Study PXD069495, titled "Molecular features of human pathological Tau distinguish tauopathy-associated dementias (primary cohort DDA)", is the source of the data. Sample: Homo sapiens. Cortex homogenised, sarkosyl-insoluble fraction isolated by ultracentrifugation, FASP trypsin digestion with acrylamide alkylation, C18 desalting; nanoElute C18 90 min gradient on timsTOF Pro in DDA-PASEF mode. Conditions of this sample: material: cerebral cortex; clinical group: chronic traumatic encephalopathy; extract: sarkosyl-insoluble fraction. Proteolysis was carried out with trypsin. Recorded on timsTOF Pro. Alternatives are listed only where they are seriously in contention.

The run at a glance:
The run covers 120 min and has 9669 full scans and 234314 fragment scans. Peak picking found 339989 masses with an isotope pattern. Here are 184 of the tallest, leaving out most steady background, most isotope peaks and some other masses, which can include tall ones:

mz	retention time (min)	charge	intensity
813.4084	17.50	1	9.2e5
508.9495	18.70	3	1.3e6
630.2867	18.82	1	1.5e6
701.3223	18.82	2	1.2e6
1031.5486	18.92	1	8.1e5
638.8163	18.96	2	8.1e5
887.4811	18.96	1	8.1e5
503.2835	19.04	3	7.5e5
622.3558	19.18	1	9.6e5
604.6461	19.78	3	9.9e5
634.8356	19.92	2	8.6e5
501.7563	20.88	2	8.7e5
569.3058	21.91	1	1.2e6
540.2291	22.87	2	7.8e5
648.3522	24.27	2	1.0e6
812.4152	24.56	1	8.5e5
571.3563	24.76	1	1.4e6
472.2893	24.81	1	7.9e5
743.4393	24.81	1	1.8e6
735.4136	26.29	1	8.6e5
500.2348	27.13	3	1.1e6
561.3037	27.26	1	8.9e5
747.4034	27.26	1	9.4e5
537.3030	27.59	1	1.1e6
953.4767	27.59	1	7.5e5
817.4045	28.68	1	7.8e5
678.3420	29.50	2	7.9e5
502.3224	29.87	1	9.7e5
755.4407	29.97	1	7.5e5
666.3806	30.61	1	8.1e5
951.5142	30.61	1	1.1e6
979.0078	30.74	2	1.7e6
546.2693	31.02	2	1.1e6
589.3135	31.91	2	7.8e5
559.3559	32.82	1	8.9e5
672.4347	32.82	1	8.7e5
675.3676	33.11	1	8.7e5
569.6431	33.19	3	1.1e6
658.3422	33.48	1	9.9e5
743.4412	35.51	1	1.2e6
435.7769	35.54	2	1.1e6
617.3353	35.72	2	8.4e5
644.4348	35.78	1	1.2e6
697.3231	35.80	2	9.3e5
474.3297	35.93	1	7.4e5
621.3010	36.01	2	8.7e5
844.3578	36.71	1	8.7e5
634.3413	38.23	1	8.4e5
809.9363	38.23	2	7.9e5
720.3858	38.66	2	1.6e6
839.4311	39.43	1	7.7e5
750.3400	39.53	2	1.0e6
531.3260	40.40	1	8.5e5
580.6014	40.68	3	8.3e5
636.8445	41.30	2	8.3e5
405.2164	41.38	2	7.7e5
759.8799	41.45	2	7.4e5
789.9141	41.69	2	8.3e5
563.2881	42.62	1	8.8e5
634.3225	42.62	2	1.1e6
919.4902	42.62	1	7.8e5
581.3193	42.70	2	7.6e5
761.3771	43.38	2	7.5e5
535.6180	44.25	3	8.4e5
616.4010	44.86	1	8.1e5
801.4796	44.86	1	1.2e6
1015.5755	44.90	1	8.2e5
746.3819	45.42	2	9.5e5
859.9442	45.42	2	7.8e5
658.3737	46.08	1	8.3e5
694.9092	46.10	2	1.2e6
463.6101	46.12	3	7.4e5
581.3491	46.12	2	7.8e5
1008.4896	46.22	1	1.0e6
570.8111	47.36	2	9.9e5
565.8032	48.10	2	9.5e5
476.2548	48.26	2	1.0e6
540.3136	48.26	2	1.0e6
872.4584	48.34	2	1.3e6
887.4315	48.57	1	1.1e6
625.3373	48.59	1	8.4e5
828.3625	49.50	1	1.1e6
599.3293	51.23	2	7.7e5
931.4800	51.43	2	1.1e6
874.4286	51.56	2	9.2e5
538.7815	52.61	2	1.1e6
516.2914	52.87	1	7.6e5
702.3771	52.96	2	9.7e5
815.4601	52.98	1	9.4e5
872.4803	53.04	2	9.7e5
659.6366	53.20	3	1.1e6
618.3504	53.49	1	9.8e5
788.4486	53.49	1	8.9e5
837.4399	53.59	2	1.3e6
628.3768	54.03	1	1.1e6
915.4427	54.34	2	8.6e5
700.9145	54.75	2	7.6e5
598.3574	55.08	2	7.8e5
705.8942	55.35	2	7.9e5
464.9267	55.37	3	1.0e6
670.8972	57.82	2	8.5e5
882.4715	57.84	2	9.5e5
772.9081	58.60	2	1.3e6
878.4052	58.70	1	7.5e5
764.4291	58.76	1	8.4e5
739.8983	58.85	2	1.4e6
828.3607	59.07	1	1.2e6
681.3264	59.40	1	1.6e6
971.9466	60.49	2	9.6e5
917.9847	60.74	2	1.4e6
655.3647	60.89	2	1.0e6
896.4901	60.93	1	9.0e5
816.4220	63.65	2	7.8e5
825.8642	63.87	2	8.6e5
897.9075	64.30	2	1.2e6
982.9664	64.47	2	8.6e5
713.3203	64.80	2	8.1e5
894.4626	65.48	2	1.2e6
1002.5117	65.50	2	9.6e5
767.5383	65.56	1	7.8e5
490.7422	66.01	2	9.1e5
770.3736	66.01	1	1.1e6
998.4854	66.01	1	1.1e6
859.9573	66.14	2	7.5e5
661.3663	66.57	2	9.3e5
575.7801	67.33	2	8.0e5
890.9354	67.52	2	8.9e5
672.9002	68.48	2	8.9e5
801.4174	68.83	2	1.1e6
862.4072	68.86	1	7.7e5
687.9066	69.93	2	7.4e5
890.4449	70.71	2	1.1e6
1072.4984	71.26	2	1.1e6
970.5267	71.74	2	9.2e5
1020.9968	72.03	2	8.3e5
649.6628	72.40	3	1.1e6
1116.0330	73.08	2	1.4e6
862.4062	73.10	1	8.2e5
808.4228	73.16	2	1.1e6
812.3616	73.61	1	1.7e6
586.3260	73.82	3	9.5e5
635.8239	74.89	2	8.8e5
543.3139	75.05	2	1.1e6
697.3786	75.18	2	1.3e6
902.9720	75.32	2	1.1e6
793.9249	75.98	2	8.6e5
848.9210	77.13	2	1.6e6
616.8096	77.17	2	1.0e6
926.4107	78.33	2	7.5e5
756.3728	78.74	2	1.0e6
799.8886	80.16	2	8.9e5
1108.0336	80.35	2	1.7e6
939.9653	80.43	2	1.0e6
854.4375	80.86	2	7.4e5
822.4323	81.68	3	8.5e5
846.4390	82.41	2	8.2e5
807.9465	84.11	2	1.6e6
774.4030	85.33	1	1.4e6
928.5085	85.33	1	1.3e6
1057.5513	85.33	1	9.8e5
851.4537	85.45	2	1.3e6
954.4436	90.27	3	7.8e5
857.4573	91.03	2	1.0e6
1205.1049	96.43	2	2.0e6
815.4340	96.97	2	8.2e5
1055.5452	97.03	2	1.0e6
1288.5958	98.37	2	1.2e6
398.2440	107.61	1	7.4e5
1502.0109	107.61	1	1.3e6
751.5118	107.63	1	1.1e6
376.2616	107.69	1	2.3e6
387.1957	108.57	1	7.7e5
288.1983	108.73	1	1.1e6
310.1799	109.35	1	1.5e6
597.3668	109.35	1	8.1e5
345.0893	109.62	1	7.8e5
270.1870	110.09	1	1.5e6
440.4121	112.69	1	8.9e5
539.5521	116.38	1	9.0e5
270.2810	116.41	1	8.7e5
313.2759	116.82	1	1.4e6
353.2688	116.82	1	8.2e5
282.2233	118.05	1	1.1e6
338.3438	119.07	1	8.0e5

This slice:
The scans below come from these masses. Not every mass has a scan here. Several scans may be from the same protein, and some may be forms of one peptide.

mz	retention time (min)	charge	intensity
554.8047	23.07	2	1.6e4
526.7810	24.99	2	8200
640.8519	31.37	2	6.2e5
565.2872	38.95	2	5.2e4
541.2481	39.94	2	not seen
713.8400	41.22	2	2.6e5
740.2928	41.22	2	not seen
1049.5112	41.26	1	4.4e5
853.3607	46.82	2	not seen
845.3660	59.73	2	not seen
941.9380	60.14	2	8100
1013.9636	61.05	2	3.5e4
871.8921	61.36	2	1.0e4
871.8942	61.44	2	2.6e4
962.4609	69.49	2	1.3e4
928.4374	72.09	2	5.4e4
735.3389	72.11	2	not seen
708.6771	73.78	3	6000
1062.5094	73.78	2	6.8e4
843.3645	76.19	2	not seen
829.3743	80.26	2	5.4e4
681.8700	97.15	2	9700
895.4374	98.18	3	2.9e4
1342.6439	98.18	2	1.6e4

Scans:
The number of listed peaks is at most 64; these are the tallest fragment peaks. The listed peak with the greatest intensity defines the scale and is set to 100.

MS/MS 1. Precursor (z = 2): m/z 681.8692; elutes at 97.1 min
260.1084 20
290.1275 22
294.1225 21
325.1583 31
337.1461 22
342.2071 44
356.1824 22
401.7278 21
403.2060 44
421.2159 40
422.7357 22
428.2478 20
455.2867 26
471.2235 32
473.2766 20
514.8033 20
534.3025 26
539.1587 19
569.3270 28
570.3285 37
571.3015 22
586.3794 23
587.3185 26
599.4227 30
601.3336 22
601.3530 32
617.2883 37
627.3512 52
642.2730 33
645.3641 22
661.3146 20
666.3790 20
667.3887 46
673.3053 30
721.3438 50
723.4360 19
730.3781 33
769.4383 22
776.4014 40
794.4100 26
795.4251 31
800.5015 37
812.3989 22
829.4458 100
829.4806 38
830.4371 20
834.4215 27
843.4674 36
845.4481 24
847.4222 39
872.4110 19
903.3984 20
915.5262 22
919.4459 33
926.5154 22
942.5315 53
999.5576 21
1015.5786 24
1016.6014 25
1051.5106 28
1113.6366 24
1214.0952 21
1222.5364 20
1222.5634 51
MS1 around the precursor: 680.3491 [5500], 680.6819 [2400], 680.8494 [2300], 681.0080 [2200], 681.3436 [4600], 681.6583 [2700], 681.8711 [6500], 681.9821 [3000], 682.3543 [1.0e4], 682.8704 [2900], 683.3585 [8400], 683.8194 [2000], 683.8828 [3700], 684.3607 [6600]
Possible peptides:
1) VIEINPYLLGTM	very strong
Source protein: Proteasome subunit beta type-5 (PSMB5, P28074) (or a close relative)
Peak assignments: 829.4458 is b7, 942.5315 is b8, 403.2060 is y4-H2O, 342.2071 is b3, 421.2159 is y4, 776.4014 is y7-H2O, 569.3270 is b5, 794.4100 is y7, 534.3025 is y5, 455.2867 is b4, 645.3641 is PYLLGT internal, 666.3790 is b6

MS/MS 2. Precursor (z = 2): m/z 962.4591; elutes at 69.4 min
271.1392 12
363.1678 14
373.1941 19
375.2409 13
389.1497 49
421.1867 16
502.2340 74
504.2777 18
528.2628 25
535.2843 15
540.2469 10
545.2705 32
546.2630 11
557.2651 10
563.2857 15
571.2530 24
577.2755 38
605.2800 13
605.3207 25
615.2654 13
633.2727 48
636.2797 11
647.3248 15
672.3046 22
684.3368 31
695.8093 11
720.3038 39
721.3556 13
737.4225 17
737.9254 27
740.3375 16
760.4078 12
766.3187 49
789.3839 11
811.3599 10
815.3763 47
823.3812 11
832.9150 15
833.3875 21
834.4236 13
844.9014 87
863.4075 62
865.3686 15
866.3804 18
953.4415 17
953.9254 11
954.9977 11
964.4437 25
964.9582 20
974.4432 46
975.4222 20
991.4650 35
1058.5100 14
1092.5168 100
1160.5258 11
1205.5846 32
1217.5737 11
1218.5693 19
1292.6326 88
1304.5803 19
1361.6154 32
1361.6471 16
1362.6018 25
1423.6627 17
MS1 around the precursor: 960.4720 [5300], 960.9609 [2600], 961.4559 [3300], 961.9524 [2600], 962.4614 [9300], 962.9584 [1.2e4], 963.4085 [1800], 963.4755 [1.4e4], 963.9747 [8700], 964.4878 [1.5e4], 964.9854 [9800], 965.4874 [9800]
Possible peptides:
1) GATFSVGSGSVYAYGVMDR	strong
Source protein: Proteasome subunit beta type-5 (PSMB5, P28074)
Peak assignments: 974.4432 is y8, 577.2755 is y5, 1361.6154 is y13, 545.2705 is b6-H2O, 528.2628 is y9-H2O²⁺, 672.3046 is y13-H2O²⁺, 833.3875 is b10-H2O, 1304.5803 is y12, 953.4415 is precursor-H2O²⁺, 421.1867 is y3, 740.3375 is y6, 563.2857 is b6, 535.2843 is a6, 1160.5258 is y10, 1217.5737 is y11, 953.9254 is precursor-NH3²⁺

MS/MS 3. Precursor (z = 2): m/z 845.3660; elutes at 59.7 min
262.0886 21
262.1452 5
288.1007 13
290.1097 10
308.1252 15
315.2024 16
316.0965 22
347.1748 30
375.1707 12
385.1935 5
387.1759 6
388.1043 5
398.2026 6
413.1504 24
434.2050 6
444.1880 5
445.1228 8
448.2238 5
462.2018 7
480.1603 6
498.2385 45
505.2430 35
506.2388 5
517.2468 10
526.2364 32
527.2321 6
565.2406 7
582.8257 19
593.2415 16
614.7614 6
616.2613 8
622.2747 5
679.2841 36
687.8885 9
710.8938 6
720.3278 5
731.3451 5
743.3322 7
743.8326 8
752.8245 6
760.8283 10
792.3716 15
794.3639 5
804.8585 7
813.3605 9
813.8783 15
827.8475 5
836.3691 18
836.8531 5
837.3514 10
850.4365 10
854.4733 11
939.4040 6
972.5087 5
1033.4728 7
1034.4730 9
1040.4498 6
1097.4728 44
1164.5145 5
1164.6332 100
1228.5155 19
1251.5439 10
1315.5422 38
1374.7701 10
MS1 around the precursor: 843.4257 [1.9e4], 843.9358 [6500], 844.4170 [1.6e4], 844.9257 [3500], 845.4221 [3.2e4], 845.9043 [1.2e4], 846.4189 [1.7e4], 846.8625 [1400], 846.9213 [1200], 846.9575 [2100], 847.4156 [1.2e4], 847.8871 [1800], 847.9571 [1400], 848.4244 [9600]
Possible peptides:
1) GM[Oxidation]GLSMGTM[Oxidation]IC[Propionamide]GWDK	very strong
Source protein: Proteasome subunit beta type-5 (PSMB5, P28074)
Peak assignments: 1097.4728 is y9, 1315.5422 is y11, 679.2841 is y5, 505.2430 is y4, 347.1748 is a4, 262.0886 is b3, 1228.5155 is y10, 593.2415 is b6, 792.3716 is y6, 375.1707 is b4, 1251.5439 is y11-CH4SO, 837.3514 is precursor-NH3²⁺+i, 813.3605 is precursor-CH4SO²⁺, 1034.4730 is y9-CH4SO+i, 743.8326 is y13²⁺+i, 1033.4728 is y9-CH4SO, 462.2018 is b5, 743.3322 is y13²⁺, 939.4040 is y7, 614.7614 is y10²⁺, 434.2050 is a5, 398.2026 is b5-CH4SO, 1040.4498 is y8, 836.8531 is precursor-NH3²⁺, 448.2238 is y3, 1164.5145 is y10-CH4SO, 444.1880 is b5-H2O

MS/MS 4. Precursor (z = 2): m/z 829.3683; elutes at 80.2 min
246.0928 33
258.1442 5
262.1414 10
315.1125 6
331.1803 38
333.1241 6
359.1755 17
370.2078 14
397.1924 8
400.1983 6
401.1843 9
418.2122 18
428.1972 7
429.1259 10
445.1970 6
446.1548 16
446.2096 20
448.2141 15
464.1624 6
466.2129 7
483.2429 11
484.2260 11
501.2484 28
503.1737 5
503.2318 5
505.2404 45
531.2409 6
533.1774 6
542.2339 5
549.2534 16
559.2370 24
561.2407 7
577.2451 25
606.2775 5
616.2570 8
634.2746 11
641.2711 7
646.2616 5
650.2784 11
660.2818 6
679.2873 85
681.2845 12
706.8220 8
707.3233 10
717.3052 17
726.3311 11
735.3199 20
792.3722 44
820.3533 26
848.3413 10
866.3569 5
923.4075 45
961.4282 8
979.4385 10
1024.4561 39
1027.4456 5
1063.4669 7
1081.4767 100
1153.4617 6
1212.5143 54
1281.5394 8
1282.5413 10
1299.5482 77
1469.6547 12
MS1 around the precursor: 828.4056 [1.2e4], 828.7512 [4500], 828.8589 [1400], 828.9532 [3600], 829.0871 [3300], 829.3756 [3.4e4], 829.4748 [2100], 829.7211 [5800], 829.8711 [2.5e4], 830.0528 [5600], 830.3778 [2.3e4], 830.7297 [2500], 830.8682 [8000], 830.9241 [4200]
Relative to scan 3, the neutral mass is about 32.00 Da lighter. Shared peaks include scan 3's y3, y4, y5 and y6.
Possible peptides:
1) GMGLSMGTMIC[Propionamide]GWDK	very strong
Source protein: Proteasome subunit beta type-5 (PSMB5, P28074)
Peak assignments: 1081.4767 is y9, 679.2873 is y5, 1299.5482 is y11, 1212.5143 is y10, 505.2404 is y4, 923.4075 is y7, 792.3722 is y6, 1024.4561 is y8, 331.1803 is a4, 246.0928 is b3, 820.3533 is precursor-H2O²⁺, 577.2451 is b6, 559.2370 is b6-H2O, 735.3199 is b8, 446.2096 is b5, 418.2122 is a5, 717.3052 is b8-H2O, 359.1755 is b4, 549.2534 is a6, 448.2141 is y3, 1469.6547 is y13, 634.2746 is b7, 726.3311 is y13-H2O²⁺, 650.2784 is y11²⁺, 848.3413 is b9-H2O, 1282.5413 is y11-NH3, 262.1414 is y2, 707.3233 is a8, 979.4385 is b10, 1281.5394 is y11-H2O, 616.2570 is b7-H2O, 961.4282 is b10-H2O, 706.8220 is y12²⁺, 641.2711 is y11-H2O²⁺, 1063.4669 is y9-H2O, 428.1972 is b5-H2O, 531.2409 is IC[Propionamide]GW internal, 533.1774 is C[Propionamide]GWD internal, 866.3569 is b9, 606.2775 is a7, 258.1442 is GLS internal

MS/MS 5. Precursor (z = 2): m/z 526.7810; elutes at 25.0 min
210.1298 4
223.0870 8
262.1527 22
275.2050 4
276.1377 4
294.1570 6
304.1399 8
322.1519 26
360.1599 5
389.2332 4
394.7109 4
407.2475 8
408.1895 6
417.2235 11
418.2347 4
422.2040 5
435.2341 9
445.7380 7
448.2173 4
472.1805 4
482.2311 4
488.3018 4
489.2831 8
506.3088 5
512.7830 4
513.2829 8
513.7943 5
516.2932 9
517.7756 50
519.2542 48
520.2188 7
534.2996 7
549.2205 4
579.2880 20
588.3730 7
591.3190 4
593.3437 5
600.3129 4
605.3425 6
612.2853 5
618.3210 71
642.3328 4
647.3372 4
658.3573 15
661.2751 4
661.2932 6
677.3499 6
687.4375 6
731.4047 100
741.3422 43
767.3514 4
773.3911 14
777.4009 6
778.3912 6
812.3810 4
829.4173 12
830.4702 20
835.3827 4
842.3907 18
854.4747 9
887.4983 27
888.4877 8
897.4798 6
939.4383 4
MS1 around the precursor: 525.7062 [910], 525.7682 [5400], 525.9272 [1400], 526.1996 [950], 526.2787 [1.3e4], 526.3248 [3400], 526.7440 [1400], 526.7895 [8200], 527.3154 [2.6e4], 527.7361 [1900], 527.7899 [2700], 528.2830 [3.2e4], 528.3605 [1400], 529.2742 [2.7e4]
Possible peptides:
1) [Formyl]-HGVIVAADSR	strong
Source protein: Proteasome subunit beta type-5 (PSMB5, P28074)
Peak assignments: 731.4047 is y7, 618.3210 is y6, 517.7756 is precursor-H2O²⁺, 519.2542 is y5, 887.4983 is y9, 322.1519 is b3, 262.1527 is y2, 830.4702 is y8, 658.3573 is b7-H2O, 773.3911 is b8-H2O, 417.2235 is b4-H2O, 435.2341 is b4, 516.2932 is b5-H2O, 223.0870 is b2, 304.1399 is b3-H2O, 534.2996 is b5, 294.1570 is a3, 605.3425 is b6, 506.3088 is a5, 448.2173 is y4, 600.3129 is y6-H2O

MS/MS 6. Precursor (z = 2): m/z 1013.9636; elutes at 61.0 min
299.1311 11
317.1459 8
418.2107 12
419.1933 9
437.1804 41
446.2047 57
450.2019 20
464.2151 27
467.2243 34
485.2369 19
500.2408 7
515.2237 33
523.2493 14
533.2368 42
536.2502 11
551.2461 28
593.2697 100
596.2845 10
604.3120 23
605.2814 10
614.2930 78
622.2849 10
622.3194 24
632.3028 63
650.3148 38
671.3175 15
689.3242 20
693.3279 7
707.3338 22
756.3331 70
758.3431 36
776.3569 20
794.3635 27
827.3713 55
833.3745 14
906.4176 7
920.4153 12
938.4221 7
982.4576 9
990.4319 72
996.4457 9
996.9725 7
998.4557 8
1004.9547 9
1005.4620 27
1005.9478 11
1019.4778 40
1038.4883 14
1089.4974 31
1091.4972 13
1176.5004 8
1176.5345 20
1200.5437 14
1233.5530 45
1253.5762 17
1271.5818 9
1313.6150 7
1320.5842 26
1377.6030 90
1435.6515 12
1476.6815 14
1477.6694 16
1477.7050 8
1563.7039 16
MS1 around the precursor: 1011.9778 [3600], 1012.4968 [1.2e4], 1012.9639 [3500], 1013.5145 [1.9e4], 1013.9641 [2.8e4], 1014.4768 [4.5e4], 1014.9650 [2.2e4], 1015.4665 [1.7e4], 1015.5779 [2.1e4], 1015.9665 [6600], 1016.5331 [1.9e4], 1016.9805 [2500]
Possible peptides:
1) SGATFSVGSGSVYAYGVM[Oxidation]DR	very strong
Source protein: Proteasome subunit beta type-5 (PSMB5, P28074)
Peak assignments: 593.2697 is y5, 1377.6030 is y13, 990.4319 is y8, 756.3331 is y6, 632.3028 is b7-H2O, 446.2047 is b5-H2O, 827.3713 is y7, 1233.5530 is y11, 533.2368 is b6-H2O, 437.1804 is y3, 1019.4778 is b12-H2O, 650.3148 is b7, 1089.4974 is y9, 551.2461 is b6, 1005.4620 is precursor-NH3²⁺, 794.3635 is b9, 464.2151 is b5, 1320.5842 is y12, 622.3194 is a7, 707.3338 is b8, 689.3242 is b8-H2O, 776.3569 is b9-H2O, 1176.5345 is y10, 1253.5762 is b14-H2O, 1563.7039 is y15, 1476.6815 is y14, 1200.5437 is b13, 833.3745 is b10-H2O, 523.2493 is a6, 920.4153 is b11-H2O, 299.1311 is b4-H2O, 536.2502 is y4, 1004.9547 is precursor-H2O²⁺, 1271.5818 is b14, 317.1459 is b4, 938.4221 is b11, 906.4176 is y17²⁺, 1313.6150 is y13-CH4SO

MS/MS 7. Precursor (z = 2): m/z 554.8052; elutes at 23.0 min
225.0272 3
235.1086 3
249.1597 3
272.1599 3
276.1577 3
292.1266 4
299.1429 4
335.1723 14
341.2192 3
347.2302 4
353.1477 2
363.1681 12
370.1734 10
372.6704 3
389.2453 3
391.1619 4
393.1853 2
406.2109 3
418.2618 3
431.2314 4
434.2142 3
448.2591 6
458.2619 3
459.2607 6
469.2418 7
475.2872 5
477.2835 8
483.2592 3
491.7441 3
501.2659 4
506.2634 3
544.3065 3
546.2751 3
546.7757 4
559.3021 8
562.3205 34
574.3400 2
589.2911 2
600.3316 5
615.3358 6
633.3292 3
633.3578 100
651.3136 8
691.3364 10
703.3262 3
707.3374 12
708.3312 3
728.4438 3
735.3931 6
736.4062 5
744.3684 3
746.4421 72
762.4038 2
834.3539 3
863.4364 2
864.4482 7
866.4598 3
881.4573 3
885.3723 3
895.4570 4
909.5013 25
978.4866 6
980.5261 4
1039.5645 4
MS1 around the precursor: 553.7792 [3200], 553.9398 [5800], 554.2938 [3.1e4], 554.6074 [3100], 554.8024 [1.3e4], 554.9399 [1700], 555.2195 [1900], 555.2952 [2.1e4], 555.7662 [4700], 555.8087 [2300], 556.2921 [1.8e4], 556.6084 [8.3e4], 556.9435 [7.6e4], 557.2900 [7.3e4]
Possible peptides:
1) AGAYIASQTVK	very strong
Source protein: Proteasome subunit beta type-5 (PSMB5, P28074)
Peak assignments: 633.3578 is y6, 746.4421 is y7, 562.3205 is y5, 909.5013 is y8, 335.1723 is a4, 363.1681 is b4, 475.2872 is y4, 347.2302 is y3, 458.2619 is y4-NH3, 544.3065 is y5-H2O, 744.3684 is b8-H2O, 272.1599 is IAS internal, 728.4438 is y7-H2O, 235.1086 is AY internal, 863.4364 is b9

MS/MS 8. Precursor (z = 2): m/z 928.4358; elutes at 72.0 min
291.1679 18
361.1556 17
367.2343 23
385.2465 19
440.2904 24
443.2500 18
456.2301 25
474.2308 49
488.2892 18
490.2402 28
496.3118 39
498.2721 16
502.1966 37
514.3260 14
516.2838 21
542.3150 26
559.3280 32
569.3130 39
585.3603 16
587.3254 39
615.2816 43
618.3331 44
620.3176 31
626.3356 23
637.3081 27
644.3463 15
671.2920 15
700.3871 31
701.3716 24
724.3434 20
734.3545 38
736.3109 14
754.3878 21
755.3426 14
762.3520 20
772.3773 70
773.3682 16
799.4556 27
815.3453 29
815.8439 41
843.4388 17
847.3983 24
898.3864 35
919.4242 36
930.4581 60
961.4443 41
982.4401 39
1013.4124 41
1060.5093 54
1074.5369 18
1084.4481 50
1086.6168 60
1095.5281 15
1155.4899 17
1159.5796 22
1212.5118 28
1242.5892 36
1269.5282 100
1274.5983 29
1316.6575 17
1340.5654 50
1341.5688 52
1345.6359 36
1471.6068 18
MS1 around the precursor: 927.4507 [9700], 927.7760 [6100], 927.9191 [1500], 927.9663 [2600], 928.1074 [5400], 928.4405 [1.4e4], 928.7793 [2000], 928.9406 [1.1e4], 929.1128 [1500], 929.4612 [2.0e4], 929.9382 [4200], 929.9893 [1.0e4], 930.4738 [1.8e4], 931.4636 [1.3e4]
Possible peptides:
1) LLGTMAGGAADC[Propionamide]SFWER	very strong
Source protein: Proteasome subunit beta type-5 (PSMB5, P28074)
Peak assignments: 1269.5282 is y11, 1341.5688 is y12+i, 1084.4481 is y8, 1340.5654 is y12, 815.8439 is y15²⁺+i, 1013.4124 is y7, 569.3130 is b6-H2O, 587.3254 is b6, 919.4242 is precursor-H2O²⁺, 898.3864 is y6, 559.3280 is a6, 815.3453 is y15²⁺, 490.2402 is y3, 1212.5118 is y10, 637.3081 is y4, 701.3716 is b8, 367.2343 is b4-H2O, 626.3356 is b7-H2O, 754.3878 is b9-H2O, 516.2838 is b5, 724.3434 is y5, 385.2465 is b4, 1471.6068 is y13, 488.2892 is a5, 1155.4899 is y9, 361.1556 is GTMA internal, 843.4388 is b10, 498.2721 is b5-H2O, 644.3463 is b7, 736.3109 is y13²⁺

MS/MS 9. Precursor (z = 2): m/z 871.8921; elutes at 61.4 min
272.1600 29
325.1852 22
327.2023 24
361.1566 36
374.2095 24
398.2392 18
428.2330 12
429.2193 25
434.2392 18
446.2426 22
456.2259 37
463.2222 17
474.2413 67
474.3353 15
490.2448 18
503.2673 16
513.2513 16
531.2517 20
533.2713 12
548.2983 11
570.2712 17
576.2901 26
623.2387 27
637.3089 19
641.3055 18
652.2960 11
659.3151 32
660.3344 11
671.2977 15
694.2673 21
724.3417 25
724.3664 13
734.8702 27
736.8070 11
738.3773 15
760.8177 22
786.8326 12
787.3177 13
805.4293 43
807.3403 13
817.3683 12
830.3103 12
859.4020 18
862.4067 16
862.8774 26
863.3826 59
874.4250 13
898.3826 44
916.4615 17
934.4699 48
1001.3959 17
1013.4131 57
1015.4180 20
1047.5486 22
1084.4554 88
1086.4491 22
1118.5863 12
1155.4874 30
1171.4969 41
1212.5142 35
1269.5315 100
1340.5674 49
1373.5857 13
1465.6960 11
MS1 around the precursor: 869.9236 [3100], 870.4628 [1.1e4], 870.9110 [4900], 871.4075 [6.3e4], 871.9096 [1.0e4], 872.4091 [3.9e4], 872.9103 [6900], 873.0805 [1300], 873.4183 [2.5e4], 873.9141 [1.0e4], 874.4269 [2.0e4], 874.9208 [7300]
Against scan 8, this peptide measures about 113.09 Da lighter. Recurring here: that scan's y5, y6, y7, y8, y9, y10, y11 and y12. Moved by the same mass: scan 8's b4 to 272.1600 (b3 here), b6 to 474.2413 (b5 here).
Possible peptides:
1) LGTMAGGAADC[Propionamide]SFWER	very strong
Source protein: Proteasome subunit beta type-5 (PSMB5, P28074)
Peak assignments: 1269.5315 is y11, 1084.4554 is y8, 474.2413 is b5, 1013.4131 is y7, 1340.5674 is y12, 898.3826 is y6, 456.2259 is b5-H2O, 361.1566 is GTMA internal, 1212.5142 is y10, 659.3151 is b8, 1155.4874 is y9, 272.1600 is b3, 862.8774 is precursor-H2O²⁺, 724.3417 is y5, 446.2426 is a5, 637.3089 is y4, 641.3055 is b8-H2O, 490.2448 is y3, 570.2712 is b7-H2O, 513.2513 is b6-H2O, 786.8326 is y14²⁺

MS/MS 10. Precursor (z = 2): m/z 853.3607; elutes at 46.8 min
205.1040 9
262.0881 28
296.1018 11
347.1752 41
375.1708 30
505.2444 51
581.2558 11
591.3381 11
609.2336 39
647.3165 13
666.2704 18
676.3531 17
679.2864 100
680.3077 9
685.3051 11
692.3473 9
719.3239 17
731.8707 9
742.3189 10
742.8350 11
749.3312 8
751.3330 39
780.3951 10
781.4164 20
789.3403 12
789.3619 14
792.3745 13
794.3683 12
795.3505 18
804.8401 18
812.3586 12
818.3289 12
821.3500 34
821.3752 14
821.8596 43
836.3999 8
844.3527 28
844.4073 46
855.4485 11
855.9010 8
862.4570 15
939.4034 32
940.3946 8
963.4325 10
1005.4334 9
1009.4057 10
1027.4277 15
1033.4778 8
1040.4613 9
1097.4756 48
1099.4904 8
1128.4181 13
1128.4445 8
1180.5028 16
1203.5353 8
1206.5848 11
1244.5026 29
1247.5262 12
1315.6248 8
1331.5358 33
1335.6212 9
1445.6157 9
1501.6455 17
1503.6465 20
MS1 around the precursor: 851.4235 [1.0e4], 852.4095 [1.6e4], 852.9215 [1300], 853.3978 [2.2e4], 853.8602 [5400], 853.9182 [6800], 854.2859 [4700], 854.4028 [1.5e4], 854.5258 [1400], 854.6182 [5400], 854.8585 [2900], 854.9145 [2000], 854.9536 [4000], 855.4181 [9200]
Possible peptides:
1) GMGLSM[Dioxidation]GTM[Oxidation]IC[Propionamide]GWDK	very weak
Source protein: Proteasome subunit beta type-5 (PSMB5, P28074), if the peptide is right
Peak assignments: 679.2864 is y5, 505.2444 is y4, 1097.4756 is y9, 609.2336 is b6, 939.4034 is y7, 844.3527 is precursor-H2O²⁺, 666.2704 is b7, 1027.4277 is b10, 792.3745 is y6, 963.4325 is b10-CH4SO, 1009.4057 is b10-H2O, 1040.4613 is y8, 1033.4778 is y9-CH4SO

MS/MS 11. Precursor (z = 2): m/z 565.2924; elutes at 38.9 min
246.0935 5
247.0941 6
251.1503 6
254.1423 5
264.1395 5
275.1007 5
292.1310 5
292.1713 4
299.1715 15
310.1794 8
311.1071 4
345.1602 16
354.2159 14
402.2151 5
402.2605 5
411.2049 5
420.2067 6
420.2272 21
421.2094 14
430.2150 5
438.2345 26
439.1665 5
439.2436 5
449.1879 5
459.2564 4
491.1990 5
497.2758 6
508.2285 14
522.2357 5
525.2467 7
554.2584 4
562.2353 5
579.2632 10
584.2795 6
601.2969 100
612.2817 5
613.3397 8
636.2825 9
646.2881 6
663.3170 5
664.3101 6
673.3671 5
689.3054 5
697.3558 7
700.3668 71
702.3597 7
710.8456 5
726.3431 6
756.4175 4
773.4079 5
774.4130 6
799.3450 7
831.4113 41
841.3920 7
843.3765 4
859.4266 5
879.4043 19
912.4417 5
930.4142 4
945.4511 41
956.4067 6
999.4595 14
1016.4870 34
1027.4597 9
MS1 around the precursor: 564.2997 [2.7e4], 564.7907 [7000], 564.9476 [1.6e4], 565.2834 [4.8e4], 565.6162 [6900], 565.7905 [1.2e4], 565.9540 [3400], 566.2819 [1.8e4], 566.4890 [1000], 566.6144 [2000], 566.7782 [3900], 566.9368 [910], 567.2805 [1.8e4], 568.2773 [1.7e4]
Possible peptides:
1) LANMVYQYK	very strong
Source protein: Proteasome subunit beta type-5 (PSMB5, P28074)
Peak assignments: 601.2969 is y4, 700.3668 is y5, 945.4511 is y7, 831.4113 is y6, 1016.4870 is y8, 438.2345 is y3, 420.2272 is y3-H2O, 345.1602 is NMV internal, 299.1715 is b3, 999.4595 is y8-NH3, 421.2094 is y3-NH3, 310.1794 is y2, 522.2357 is MVYQ internal, 402.2151 is a4, 292.1310 is YQ internal, 430.2150 is b4, 554.2584 is VYQY internal

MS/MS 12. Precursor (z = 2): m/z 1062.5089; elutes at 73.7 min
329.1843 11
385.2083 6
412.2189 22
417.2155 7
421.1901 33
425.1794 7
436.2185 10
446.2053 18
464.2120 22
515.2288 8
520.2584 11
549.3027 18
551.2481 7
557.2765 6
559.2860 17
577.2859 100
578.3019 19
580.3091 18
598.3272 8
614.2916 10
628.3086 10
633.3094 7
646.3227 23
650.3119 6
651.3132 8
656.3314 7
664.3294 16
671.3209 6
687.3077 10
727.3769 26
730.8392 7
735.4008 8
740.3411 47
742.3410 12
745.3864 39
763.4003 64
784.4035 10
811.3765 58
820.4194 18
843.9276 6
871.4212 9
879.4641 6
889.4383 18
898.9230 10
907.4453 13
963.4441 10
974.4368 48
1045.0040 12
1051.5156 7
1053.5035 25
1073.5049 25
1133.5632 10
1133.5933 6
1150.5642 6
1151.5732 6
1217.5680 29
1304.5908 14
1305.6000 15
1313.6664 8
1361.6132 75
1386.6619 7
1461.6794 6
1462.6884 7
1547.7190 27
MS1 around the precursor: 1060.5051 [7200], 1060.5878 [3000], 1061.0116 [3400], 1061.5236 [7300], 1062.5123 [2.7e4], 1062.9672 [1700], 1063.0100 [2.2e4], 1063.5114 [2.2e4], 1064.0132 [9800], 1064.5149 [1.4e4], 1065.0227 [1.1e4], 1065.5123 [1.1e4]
Compared with scan 2, the neutral mass is about 200.10 Da heavier. Recurring here: that scan's y3, y5, y6, y8, y11, y12 and y13. Shifted by that mass: that scan's b6 to 763.4003 (b8 here).
Possible peptides:
1) ISGATFSVGSGSVYAYGVMDR	very strong
Source protein: Proteasome subunit beta type-5 (PSMB5, P28074)
Peak assignments: 577.2859 is y5, 1361.6132 is y13, 763.4003 is b8, 811.3765 is y7, 974.4368 is y8, 740.3411 is y6, 745.3864 is b8-H2O, 421.1901 is y3, 1217.5680 is y11, 1547.7190 is b16, 1053.5035 is precursor-H2O²⁺, 1073.5049 is y9, 646.3227 is b7-H2O, 412.2189 is b5-H2O, 820.4194 is b9, 889.4383 is b10-H2O, 559.2860 is b6-H2O, 664.3294 is b7, 1305.6000 is y12+i, 1304.5908 is y12, 907.4453 is b10, 520.2584 is y4, 329.1843 is b4, 735.4008 is a8, 1051.5156 is b12, 730.8392 is y14²⁺, 1151.5732 is b13+i, 1150.5642 is b13

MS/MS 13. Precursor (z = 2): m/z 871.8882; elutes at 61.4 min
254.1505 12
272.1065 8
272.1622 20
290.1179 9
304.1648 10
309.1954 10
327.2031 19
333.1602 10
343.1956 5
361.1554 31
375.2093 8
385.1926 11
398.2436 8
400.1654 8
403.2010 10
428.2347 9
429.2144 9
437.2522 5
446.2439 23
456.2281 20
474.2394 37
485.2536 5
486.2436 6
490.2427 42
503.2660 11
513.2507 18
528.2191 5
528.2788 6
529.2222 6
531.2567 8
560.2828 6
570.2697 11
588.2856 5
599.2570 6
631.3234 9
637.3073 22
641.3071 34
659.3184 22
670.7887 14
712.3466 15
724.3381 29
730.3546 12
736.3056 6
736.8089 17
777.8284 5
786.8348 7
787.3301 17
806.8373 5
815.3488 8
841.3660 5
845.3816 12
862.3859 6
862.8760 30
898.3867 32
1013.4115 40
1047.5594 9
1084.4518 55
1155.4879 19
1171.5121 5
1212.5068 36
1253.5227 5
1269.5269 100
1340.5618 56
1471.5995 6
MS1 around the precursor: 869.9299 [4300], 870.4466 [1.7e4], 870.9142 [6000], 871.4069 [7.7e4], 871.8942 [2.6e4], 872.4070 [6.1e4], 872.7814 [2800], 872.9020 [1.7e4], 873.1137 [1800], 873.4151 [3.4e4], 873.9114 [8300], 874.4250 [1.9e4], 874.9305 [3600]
The same precursor as scan 9 and at about the same time. Shared peaks include that scan's y6, y7, y8, y9, y10, y11, y12 and y14²⁺.
Possible peptides:
1) LGTMAGGAADC[Propionamide]SFWER	very strong
Source protein: Proteasome subunit beta type-5 (PSMB5, P28074)
Peak assignments: 1269.5269 is y11, 1340.5618 is y12, 1084.4518 is y8, 490.2427 is y3, 1013.4115 is y7, 474.2394 is b5, 1212.5068 is y10, 641.3071 is b8-H2O, 898.3867 is y6, 361.1554 is GTMA internal, 862.8760 is precursor-H2O²⁺, 724.3381 is y5, 446.2439 is a5, 637.3073 is y4, 659.3184 is b8, 272.1622 is b3, 456.2281 is b5-H2O, 1155.4879 is y9, 513.2507 is b6-H2O, 712.3466 is b9-H2O, 670.7887 is y12²⁺, 845.3816 is b10, 254.1505 is b3-H2O, 730.3546 is b9, 570.2697 is b7-H2O, 385.1926 is b4-H2O, 503.2660 is a6, 304.1648 is y2, 403.2010 is b4, 631.3234 is a8, 290.1179 is GTM internal, 272.1065 is GTM-H2O internal, 531.2567 is b6, 815.3488 is y15²⁺, 786.8348 is y14²⁺, 736.3056 is y13²⁺, 1471.5995 is y13, 560.2828 is a7, 777.8284 is y14-H2O²⁺, 1253.5227 is b13, 588.2856 is b7, 806.8373 is y15-NH3²⁺

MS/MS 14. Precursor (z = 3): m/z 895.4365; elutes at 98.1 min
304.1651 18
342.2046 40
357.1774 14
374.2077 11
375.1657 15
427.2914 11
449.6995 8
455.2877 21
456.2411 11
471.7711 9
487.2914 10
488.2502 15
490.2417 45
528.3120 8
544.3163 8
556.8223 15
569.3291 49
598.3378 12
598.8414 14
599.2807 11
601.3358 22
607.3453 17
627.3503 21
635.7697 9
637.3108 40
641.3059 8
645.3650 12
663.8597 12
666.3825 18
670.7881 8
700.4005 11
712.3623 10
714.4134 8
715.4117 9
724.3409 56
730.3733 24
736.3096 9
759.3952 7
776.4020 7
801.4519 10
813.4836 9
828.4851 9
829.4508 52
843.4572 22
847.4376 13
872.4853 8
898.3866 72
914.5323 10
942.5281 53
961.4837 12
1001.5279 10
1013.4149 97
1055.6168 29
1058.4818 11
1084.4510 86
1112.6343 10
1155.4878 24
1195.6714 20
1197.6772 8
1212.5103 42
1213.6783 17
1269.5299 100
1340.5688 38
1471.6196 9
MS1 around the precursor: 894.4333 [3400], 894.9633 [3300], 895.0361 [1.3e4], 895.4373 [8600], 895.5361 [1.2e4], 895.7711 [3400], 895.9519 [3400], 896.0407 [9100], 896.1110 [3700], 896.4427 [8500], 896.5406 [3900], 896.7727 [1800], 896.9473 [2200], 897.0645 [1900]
Compared with scan 8, the neutral mass is about 828.43 Da heavier. The peaks in common include scan 8's y7, y8, y9, y10, y11, y12, y13 and y13²⁺. Shifted by that mass: scan 8's b4 to 1213.6783 (b11 here).
Possible peptides:
1) VIEINPYLLGTMAGGAADC[Propionamide]SFWER	very strong
Source protein: Proteasome subunit beta type-5 (PSMB5, P28074)
Peak assignments: 1269.5299 is y11, 1013.4149 is y7, 1084.4510 is y8, 898.3866 is y6, 724.3409 is y5, 942.5281 is b8, 829.4508 is b7, 569.3291 is b5, 490.2417 is y3, 1212.5103 is y10, 637.3108 is y4, 342.2046 is b3, 1340.5688 is y12, 1055.6168 is b9, 1155.4878 is y9, 455.2877 is b4, 1195.6714 is b11-H2O, 304.1651 is y2, 666.3825 is b6, 1213.6783 is b11, 488.2502 is INPY internal, 375.1657 is NPY internal, 357.1774 is EIN internal, 645.3650 is PYLLGT internal, 374.2077 is PYL internal, 427.2914 is a4, 1058.4818 is y19²⁺, 1112.6343 is b10, 914.5323 is a8, 487.2914 is PYLL internal, 801.4519 is a7, 1471.6196 is y13, 736.3096 is y13²⁺, 449.6995 is y6²⁺, 670.7881 is y12²⁺, 544.3163 is PYLLG internal

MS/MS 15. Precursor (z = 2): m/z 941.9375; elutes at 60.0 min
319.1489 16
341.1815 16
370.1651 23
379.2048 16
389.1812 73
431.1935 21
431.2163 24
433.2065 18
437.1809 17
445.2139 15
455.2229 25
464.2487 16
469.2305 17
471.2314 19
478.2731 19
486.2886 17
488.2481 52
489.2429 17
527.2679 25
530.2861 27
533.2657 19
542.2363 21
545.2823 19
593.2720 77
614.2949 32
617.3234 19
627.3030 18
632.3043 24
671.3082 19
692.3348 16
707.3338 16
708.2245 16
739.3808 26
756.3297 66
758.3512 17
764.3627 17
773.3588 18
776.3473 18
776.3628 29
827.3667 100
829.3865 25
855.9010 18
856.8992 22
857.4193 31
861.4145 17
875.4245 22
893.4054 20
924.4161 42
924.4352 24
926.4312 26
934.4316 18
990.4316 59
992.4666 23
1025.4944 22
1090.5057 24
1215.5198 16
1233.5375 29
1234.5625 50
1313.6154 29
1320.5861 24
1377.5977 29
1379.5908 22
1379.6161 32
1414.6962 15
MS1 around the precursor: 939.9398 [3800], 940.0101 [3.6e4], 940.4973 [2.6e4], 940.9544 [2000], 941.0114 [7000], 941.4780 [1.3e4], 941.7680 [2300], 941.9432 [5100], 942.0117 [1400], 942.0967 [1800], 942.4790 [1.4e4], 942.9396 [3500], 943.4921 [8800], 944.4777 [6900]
Compared with scan 6, the neutral mass is about 144.05 Da lighter. Shared peaks include scan 6's y3, y5, y6, y7, y8, y11, y12 and y13.
Possible peptides:
1) ATFSVGSGSVYAYGVM[Oxidation]DR	very strong
Source protein: Proteasome subunit beta type-5 (PSMB5, P28074)
Peak assignments: 827.3667 is y7, 593.2720 is y5, 389.1812 is b4-H2O, 756.3297 is y6, 990.4316 is y8, 488.2481 is b5-H2O, 776.3628 is b9-H2O, 1233.5375 is y11, 1313.6154 is y13-CH4SO, 1377.5977 is y13, 926.4312 is y8-CH4SO, 1320.5861 is y12, 632.3043 is b7-H2O, 875.4245 is b10-H2O, 855.9010 is y16²⁺, 773.3588 is y15-H2O²⁺, 437.1809 is y3, 707.3338 is b8, 692.3348 is y6-CH4SO

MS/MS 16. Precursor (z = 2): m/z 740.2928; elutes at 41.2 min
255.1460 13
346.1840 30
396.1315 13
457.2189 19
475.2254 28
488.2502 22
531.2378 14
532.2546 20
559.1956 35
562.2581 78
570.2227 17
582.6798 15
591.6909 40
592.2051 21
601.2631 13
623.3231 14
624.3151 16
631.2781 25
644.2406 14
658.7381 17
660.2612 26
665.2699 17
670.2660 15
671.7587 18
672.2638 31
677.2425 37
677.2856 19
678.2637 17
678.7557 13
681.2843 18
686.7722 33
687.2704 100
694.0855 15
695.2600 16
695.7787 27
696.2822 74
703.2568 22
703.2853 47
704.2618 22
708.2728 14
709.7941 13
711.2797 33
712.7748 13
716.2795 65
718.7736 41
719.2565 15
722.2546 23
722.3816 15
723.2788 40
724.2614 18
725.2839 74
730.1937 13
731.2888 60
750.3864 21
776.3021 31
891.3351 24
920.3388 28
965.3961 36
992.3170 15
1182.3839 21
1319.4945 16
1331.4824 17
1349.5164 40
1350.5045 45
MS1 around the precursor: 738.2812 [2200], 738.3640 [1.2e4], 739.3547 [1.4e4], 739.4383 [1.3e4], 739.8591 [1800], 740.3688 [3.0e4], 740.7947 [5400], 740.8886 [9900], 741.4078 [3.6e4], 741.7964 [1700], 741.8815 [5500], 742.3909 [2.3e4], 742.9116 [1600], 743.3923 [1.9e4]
Possible peptides:
1) GPGLYYVDSEGNR with an iron(III) ion in place of three protons (+52.911 Da); the site is not settled	weak
Source protein: Proteasome subunit beta type-5 (PSMB5, P28074), if the peptide is right
Peak assignments: 562.2581 is y5, 731.2888 is precursor-H2O²⁺, 346.1840 is y3, 475.2254 is y4, 703.2568 is y12-NH3²⁺, 488.2502 is b5, 750.3864 is b7, 457.2189 is y4-H2O, 992.3170 is y8, 730.1937 is y6

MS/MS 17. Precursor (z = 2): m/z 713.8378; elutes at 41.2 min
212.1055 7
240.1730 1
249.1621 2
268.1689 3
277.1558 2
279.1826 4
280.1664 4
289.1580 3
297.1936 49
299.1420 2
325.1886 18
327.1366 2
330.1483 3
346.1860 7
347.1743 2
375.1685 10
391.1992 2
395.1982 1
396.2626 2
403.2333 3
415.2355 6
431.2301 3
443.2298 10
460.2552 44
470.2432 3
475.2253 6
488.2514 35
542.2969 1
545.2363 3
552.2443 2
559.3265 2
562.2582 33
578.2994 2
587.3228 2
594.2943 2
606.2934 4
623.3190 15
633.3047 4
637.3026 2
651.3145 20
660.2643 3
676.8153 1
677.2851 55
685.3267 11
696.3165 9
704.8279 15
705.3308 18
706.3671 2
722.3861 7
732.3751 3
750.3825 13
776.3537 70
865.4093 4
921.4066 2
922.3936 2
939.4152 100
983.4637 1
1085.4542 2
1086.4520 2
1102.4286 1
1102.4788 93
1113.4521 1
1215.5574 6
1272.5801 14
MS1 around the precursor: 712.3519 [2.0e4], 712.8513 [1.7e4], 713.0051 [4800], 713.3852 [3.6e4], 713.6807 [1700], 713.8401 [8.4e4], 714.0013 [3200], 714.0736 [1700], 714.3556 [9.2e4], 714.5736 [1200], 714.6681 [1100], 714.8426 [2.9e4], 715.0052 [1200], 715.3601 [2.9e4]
Possible peptides:
1) GPGLYYVDSEGNR	very strong
Source protein: Proteasome subunit beta type-5 (PSMB5, P28074)
Peak assignments: 939.4152 is y8, 1102.4788 is y9, 776.3537 is y7, 677.2851 is y6, 297.1936 is a4, 460.2552 is a5, 488.2514 is b5, 562.2582 is y5, 651.3145 is b6, 325.1886 is b4, 705.3308 is precursor-H2O²⁺+i, 704.8279 is precursor-H2O²⁺, 623.3190 is a6, 1272.5801 is y11, 750.3825 is b7, 685.3267 is y12²⁺, 346.1860 is y3, 212.1055 is b3, 722.3861 is a7, 1215.5574 is y10, 475.2253 is y4, 865.4093 is b8, 633.3047 is b6-H2O, 431.2301 is PGLY internal, 732.3751 is b7-H2O, 470.2432 is b5-H2O, 289.1580 is y2, 660.2643 is y6-NH3, 545.2363 is y5-NH3, 922.3936 is y8-NH3, 921.4066 is y8-H2O, 277.1558 is LY internal, 249.1621 is LY-CO internal, 594.2943 is PGLYY internal, 327.1366 is YY internal, 1086.4520 is y9-NH3+i, 1085.4542 is y9-NH3, 676.8153 is y12-NH3²⁺

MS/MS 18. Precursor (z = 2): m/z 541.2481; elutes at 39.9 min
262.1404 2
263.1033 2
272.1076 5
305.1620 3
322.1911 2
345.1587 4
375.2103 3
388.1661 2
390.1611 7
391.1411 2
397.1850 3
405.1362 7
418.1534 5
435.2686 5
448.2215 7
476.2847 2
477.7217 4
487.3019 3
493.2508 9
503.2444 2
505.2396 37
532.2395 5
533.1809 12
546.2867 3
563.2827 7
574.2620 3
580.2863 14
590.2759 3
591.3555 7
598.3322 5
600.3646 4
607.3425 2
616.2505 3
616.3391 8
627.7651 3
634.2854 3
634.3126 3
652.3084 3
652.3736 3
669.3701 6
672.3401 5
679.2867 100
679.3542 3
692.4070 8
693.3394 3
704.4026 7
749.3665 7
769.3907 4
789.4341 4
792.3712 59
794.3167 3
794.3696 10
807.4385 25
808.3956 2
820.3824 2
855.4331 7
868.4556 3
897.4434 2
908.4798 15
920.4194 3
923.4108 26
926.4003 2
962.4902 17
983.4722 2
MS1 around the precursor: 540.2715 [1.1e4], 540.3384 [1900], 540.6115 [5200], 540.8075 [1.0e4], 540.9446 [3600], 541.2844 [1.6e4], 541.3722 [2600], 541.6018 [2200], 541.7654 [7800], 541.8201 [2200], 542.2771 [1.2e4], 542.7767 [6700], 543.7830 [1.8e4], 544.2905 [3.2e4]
Against scan 4, the neutral mass is about 576.24 Da lighter. Shared peaks include that scan's y2, y3, y4, y5, y6 and y7.
Possible peptides:
1) GTMIC[Propionamide]GWDK	very strong
Source protein: Proteasome subunit beta type-5 (PSMB5, P28074)
Peak assignments: 679.2867 is y5, 792.3712 is y6, 505.2396 is y4, 923.4108 is y7, 533.1809 is C[Propionamide]GWD internal, 448.2215 is y3, 532.2395 is precursor-H2O²⁺, 418.1534 is C[Propionamide]GW internal, 272.1076 is b3-H2O, 345.1587 is IC[Propionamide]G internal, 262.1404 is y2

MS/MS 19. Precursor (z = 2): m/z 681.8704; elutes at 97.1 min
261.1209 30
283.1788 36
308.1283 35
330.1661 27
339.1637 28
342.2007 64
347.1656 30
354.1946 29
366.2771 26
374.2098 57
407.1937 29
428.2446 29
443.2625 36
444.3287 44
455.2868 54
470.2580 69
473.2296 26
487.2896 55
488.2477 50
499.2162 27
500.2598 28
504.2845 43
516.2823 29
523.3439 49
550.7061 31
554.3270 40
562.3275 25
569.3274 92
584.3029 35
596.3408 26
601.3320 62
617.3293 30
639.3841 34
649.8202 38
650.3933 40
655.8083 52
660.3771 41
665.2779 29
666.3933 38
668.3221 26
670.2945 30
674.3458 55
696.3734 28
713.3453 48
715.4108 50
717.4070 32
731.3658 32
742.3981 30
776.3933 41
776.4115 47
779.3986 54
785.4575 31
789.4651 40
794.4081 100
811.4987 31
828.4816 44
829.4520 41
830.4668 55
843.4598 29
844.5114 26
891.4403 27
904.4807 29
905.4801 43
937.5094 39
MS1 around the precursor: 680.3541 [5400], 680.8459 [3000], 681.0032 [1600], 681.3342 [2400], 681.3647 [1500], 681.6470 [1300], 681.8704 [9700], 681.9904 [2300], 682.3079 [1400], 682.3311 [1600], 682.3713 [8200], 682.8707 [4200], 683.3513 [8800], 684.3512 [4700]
The same precursor as scan 1 and at about the same time. Shared peaks include scan 1's b3, b4, b5, b6, b7 and y7.
Possible peptides:
1) VIEINPYLLGTM	very strong
Source protein: Proteasome subunit beta type-5 (PSMB5, P28074) (or a close relative)
Peak assignments: 794.4081 is y7, 569.3274 is b5, 470.2580 is IEIN internal, 342.2007 is b3, 374.2098 is PYL internal, 487.2896 is PYLL internal, 455.2868 is b4, 488.2477 is INPY internal, 776.3933 is y7-H2O, 829.4520 is b7, 666.3933 is b6, 308.1283 is y3, 516.2823 is y5-H2O, 891.4403 is y8-NH3

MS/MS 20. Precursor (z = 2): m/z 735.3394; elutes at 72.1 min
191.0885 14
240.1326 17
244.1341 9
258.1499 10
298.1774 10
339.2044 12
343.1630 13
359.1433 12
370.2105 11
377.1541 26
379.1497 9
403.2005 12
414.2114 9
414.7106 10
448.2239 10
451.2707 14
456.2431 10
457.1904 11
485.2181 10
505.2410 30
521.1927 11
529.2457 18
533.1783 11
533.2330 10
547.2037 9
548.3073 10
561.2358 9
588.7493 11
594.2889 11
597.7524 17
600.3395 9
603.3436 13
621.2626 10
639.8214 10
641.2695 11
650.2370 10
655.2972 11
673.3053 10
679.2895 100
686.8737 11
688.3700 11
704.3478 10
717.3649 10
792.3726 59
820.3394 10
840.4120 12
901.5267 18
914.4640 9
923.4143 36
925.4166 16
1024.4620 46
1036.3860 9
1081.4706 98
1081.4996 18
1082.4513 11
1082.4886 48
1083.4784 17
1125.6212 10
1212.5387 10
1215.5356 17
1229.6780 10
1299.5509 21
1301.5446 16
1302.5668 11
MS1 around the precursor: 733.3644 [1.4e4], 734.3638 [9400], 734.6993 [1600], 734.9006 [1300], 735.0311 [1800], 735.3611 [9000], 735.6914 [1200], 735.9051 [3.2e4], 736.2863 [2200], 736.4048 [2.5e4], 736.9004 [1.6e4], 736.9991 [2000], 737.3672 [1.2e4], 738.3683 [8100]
Compared with scan 4, this peptide measures about 188.06 Da lighter. Recurring here: that scan's y4, y5, y6, y7, y8, y9, y10 and y11. Shifted by that mass: that scan's b5 to 258.1499 (b3 here).
Possible peptides:
1) GLSMGTMIC[Propionamide]GWDK	very strong
Source protein: Proteasome subunit beta type-5 (PSMB5, P28074)
Peak assignments: 679.2895 is y5, 1081.4706 is y9, 792.3726 is y6, 1024.4620 is y8, 923.4143 is y7, 505.2410 is y4, 1299.5509 is y11, 529.2457 is b6-H2O, 597.7524 is y10-H2O²⁺, 240.1326 is b3-H2O, 403.2005 is GTMI internal, 641.2695 is y11-H2O²⁺, 1212.5387 is y10, 258.1499 is b3, 448.2239 is y3

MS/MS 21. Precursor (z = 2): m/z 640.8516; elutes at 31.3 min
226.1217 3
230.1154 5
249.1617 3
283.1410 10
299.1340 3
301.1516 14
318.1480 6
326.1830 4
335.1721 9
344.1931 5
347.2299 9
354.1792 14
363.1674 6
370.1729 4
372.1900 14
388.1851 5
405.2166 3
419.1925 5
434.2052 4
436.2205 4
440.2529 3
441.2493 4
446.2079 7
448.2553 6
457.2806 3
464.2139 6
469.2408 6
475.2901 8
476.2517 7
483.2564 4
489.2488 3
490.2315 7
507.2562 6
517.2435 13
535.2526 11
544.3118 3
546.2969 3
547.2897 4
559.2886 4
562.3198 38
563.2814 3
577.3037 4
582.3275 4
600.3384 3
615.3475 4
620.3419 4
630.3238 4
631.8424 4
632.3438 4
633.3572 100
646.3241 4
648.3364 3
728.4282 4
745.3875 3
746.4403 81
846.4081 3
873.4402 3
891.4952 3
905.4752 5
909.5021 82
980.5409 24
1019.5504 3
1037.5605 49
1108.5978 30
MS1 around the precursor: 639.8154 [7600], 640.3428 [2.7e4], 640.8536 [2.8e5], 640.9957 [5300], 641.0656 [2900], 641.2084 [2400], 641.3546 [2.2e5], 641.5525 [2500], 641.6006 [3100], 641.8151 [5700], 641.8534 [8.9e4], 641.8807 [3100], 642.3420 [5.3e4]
Against scan 7, this peptide measures about 172.09 Da heavier. Recurring here: scan 7's y3, y4, y5, y6, y7 and y8. Moved by the same mass: scan 7's b4 to 535.2526 (b6 here).
Possible peptides:
1) ATAGAYIASQTVK	very strong
Source protein: Proteasome subunit beta type-5 (PSMB5, P28074)
Peak assignments: 633.3572 is y6, 909.5021 is y8, 746.4403 is y7, 1037.5605 is y10, 562.3198 is y5, 1108.5978 is y11, 980.5409 is y9, 372.1900 is b5, 301.1516 is b4, 354.1792 is b5-H2O, 517.2435 is b6-H2O, 535.2526 is b6, 283.1410 is b4-H2O, 347.2299 is y3, 475.2901 is y4, 363.1674 is AGAY internal, 507.2562 is a6, 388.1851 is ASQT internal, 344.1931 is a5, 230.1154 is QT internal, 632.3438 is precursor-H2O²⁺+i, 728.4282 is y7-H2O, 630.3238 is b7-H2O, 615.3475 is y6-H2O, 620.3419 is a7, 631.8424 is precursor-H2O²⁺, 405.2166 is GAYI internal, 648.3364 is b7, 457.2806 is y4-H2O, 1019.5504 is y10-H2O, 891.4952 is y8-H2O, 226.1217 is b3-H2O, 546.2969 is y11-NH3²⁺, 544.3118 is y5-H2O

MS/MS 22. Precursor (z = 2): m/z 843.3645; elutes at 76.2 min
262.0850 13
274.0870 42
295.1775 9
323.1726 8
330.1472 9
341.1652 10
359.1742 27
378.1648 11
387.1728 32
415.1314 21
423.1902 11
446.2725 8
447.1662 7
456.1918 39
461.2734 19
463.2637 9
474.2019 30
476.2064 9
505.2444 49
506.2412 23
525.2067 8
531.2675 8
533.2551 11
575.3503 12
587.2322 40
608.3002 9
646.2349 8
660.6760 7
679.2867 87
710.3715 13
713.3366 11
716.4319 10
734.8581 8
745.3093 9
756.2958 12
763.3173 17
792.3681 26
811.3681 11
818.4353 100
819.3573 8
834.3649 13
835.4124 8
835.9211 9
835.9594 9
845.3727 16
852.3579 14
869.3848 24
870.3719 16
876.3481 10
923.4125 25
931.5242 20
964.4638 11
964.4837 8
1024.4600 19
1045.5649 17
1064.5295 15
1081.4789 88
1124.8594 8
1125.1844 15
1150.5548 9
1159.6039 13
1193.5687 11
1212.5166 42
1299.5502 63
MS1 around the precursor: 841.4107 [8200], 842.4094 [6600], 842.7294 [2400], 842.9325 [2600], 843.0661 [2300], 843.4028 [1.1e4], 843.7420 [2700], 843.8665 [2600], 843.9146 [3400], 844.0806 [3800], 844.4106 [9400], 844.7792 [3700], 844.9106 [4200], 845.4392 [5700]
Against scan 4, this peptide measures about 27.99 Da heavier. The peaks in common include that scan's y4, y5, y6, y7, y8, y9, y10 and y11. Shifted by that mass: that scan's b3 to 274.0870, b4 to 387.1728, b5 to 474.2019, b8 to 763.3173.
Possible peptides:
1) [Formyl]-GMGLSMGTMIC[Propionamide]GWDK	strong
Source protein: Proteasome subunit beta type-5 (PSMB5, P28074)
Peak assignments: 1081.4789 is y9, 679.2867 is y5, 1299.5502 is y11, 505.2444 is y4, 274.0870 is b3, 1212.5166 is y10, 587.2322 is b6-H2O, 456.1918 is b5-H2O, 387.1728 is b4, 474.2019 is b5, 359.1742 is a4, 792.3681 is y6, 923.4125 is y7, 1024.4600 is y8, 763.3173 is b8, 834.3649 is precursor-H2O²⁺, 876.3481 is b9-H2O, 745.3093 is b8-H2O

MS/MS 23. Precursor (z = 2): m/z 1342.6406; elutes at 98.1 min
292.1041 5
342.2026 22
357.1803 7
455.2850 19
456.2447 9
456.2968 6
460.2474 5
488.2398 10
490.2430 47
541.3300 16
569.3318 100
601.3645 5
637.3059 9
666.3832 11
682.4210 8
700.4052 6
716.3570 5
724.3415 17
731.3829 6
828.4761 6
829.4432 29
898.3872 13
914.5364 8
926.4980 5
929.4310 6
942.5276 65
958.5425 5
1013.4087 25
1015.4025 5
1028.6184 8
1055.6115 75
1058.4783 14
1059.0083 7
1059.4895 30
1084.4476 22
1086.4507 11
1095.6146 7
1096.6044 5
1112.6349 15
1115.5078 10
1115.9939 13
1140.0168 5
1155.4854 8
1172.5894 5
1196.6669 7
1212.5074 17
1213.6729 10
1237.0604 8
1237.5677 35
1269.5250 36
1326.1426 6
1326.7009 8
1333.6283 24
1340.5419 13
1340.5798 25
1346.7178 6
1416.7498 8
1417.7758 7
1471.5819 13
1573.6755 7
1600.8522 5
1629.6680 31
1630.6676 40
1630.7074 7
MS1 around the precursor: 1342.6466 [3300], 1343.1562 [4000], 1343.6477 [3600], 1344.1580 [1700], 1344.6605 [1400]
Same neutral mass as scan 14, at another charge and at about the same time. Shared peaks include scan 14's y6, y7, y8, y9, y10, y11, y12 and y19²⁺.
Possible peptides:
1) VIEINPYLLGTMAGGAADC[Propionamide]SFWER	very strong
Source protein: Proteasome subunit beta type-5 (PSMB5, P28074)
Peak assignments: 569.3318 is b5, 1055.6115 is b9, 942.5276 is b8, 490.2430 is y3, 1630.6676 is y15+i, 1269.5250 is y11, 1629.6680 is y15, 829.4432 is b7, 1013.4087 is y7, 1340.5798 is y12, 1333.6283 is precursor-H2O²⁺, 1084.4476 is y8, 342.2026 is b3, 455.2850 is b4, 1212.5074 is y10, 724.3415 is y5, 541.3300 is a5, 1112.6349 is b10, 1058.4783 is y19²⁺, 898.3872 is y6, 1471.5819 is y13, 666.3832 is b6, 1115.5078 is y20²⁺, 1213.6729 is b11, 637.3059 is y4, 1155.4854 is y9, 914.5364 is a8, 1326.7009 is b12-H2O, 1095.6146 is b10-NH3, 1196.6669 is b11-NH3, 1600.8522 is b16

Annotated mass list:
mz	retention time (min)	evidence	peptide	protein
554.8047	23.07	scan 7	AGAYIASQTVK	PSMB5
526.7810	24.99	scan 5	[Formyl]-HGVIVAADSR	PSMB5
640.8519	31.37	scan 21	ATAGAYIASQTVK	PSMB5
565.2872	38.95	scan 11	LANMVYQYK	PSMB5
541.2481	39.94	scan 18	GTMIC[Propionamide]GWDK	PSMB5
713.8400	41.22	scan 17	GPGLYYVDSEGNR	PSMB5
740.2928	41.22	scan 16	GPGLYYVDSEGNR with an iron(III) ion in place of three protons (+52.911 Da); the site is not settled (only a guess)	PSMB5, if the peptide is right
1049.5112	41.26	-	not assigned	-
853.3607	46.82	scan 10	GMGLSM[Dioxidation]GTM[Oxidation]IC[Propionamide]GWDK (only a guess)	PSMB5, if the peptide is right
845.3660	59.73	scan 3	GM[Oxidation]GLSMGTM[Oxidation]IC[Propionamide]GWDK	PSMB5
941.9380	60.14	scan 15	ATFSVGSGSVYAYGVM[Oxidation]DR	PSMB5
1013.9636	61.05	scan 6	SGATFSVGSGSVYAYGVM[Oxidation]DR	PSMB5
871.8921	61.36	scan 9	LGTMAGGAADC[Propionamide]SFWER	PSMB5
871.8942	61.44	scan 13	LGTMAGGAADC[Propionamide]SFWER	PSMB5
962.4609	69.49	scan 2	GATFSVGSGSVYAYGVMDR	PSMB5
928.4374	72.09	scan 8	LLGTMAGGAADC[Propionamide]SFWER	PSMB5
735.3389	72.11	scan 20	GLSMGTMIC[Propionamide]GWDK	PSMB5
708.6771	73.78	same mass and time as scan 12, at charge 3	ISGATFSVGSGSVYAYGVMDR	PSMB5
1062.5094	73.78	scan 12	ISGATFSVGSGSVYAYGVMDR	PSMB5
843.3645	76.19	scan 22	[Formyl]-GMGLSMGTMIC[Propionamide]GWDK	PSMB5
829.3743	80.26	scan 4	GMGLSMGTMIC[Propionamide]GWDK	PSMB5
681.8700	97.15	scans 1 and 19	VIEINPYLLGTM	PSMB5 (or a close relative)
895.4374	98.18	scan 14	VIEINPYLLGTMAGGAADC[Propionamide]SFWER	PSMB5
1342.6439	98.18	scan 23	VIEINPYLLGTMAGGAADC[Propionamide]SFWER	PSMB5

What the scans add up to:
- Scans 1, 2, 3, 4, 5, 6, 7, 8, 9, 11, 12, 13, 14, 15, 17, 18, 19, 20, 21, 22 and 23: 16 peptides of Proteasome subunit beta type-5 (PSMB5, P28074). These scans cover residues 69-91, 93-116, 142-165 and 167-200 of its 263 residues. 1 of the peptides could also come from a close relative. Scans 10 and 16 may belong here too.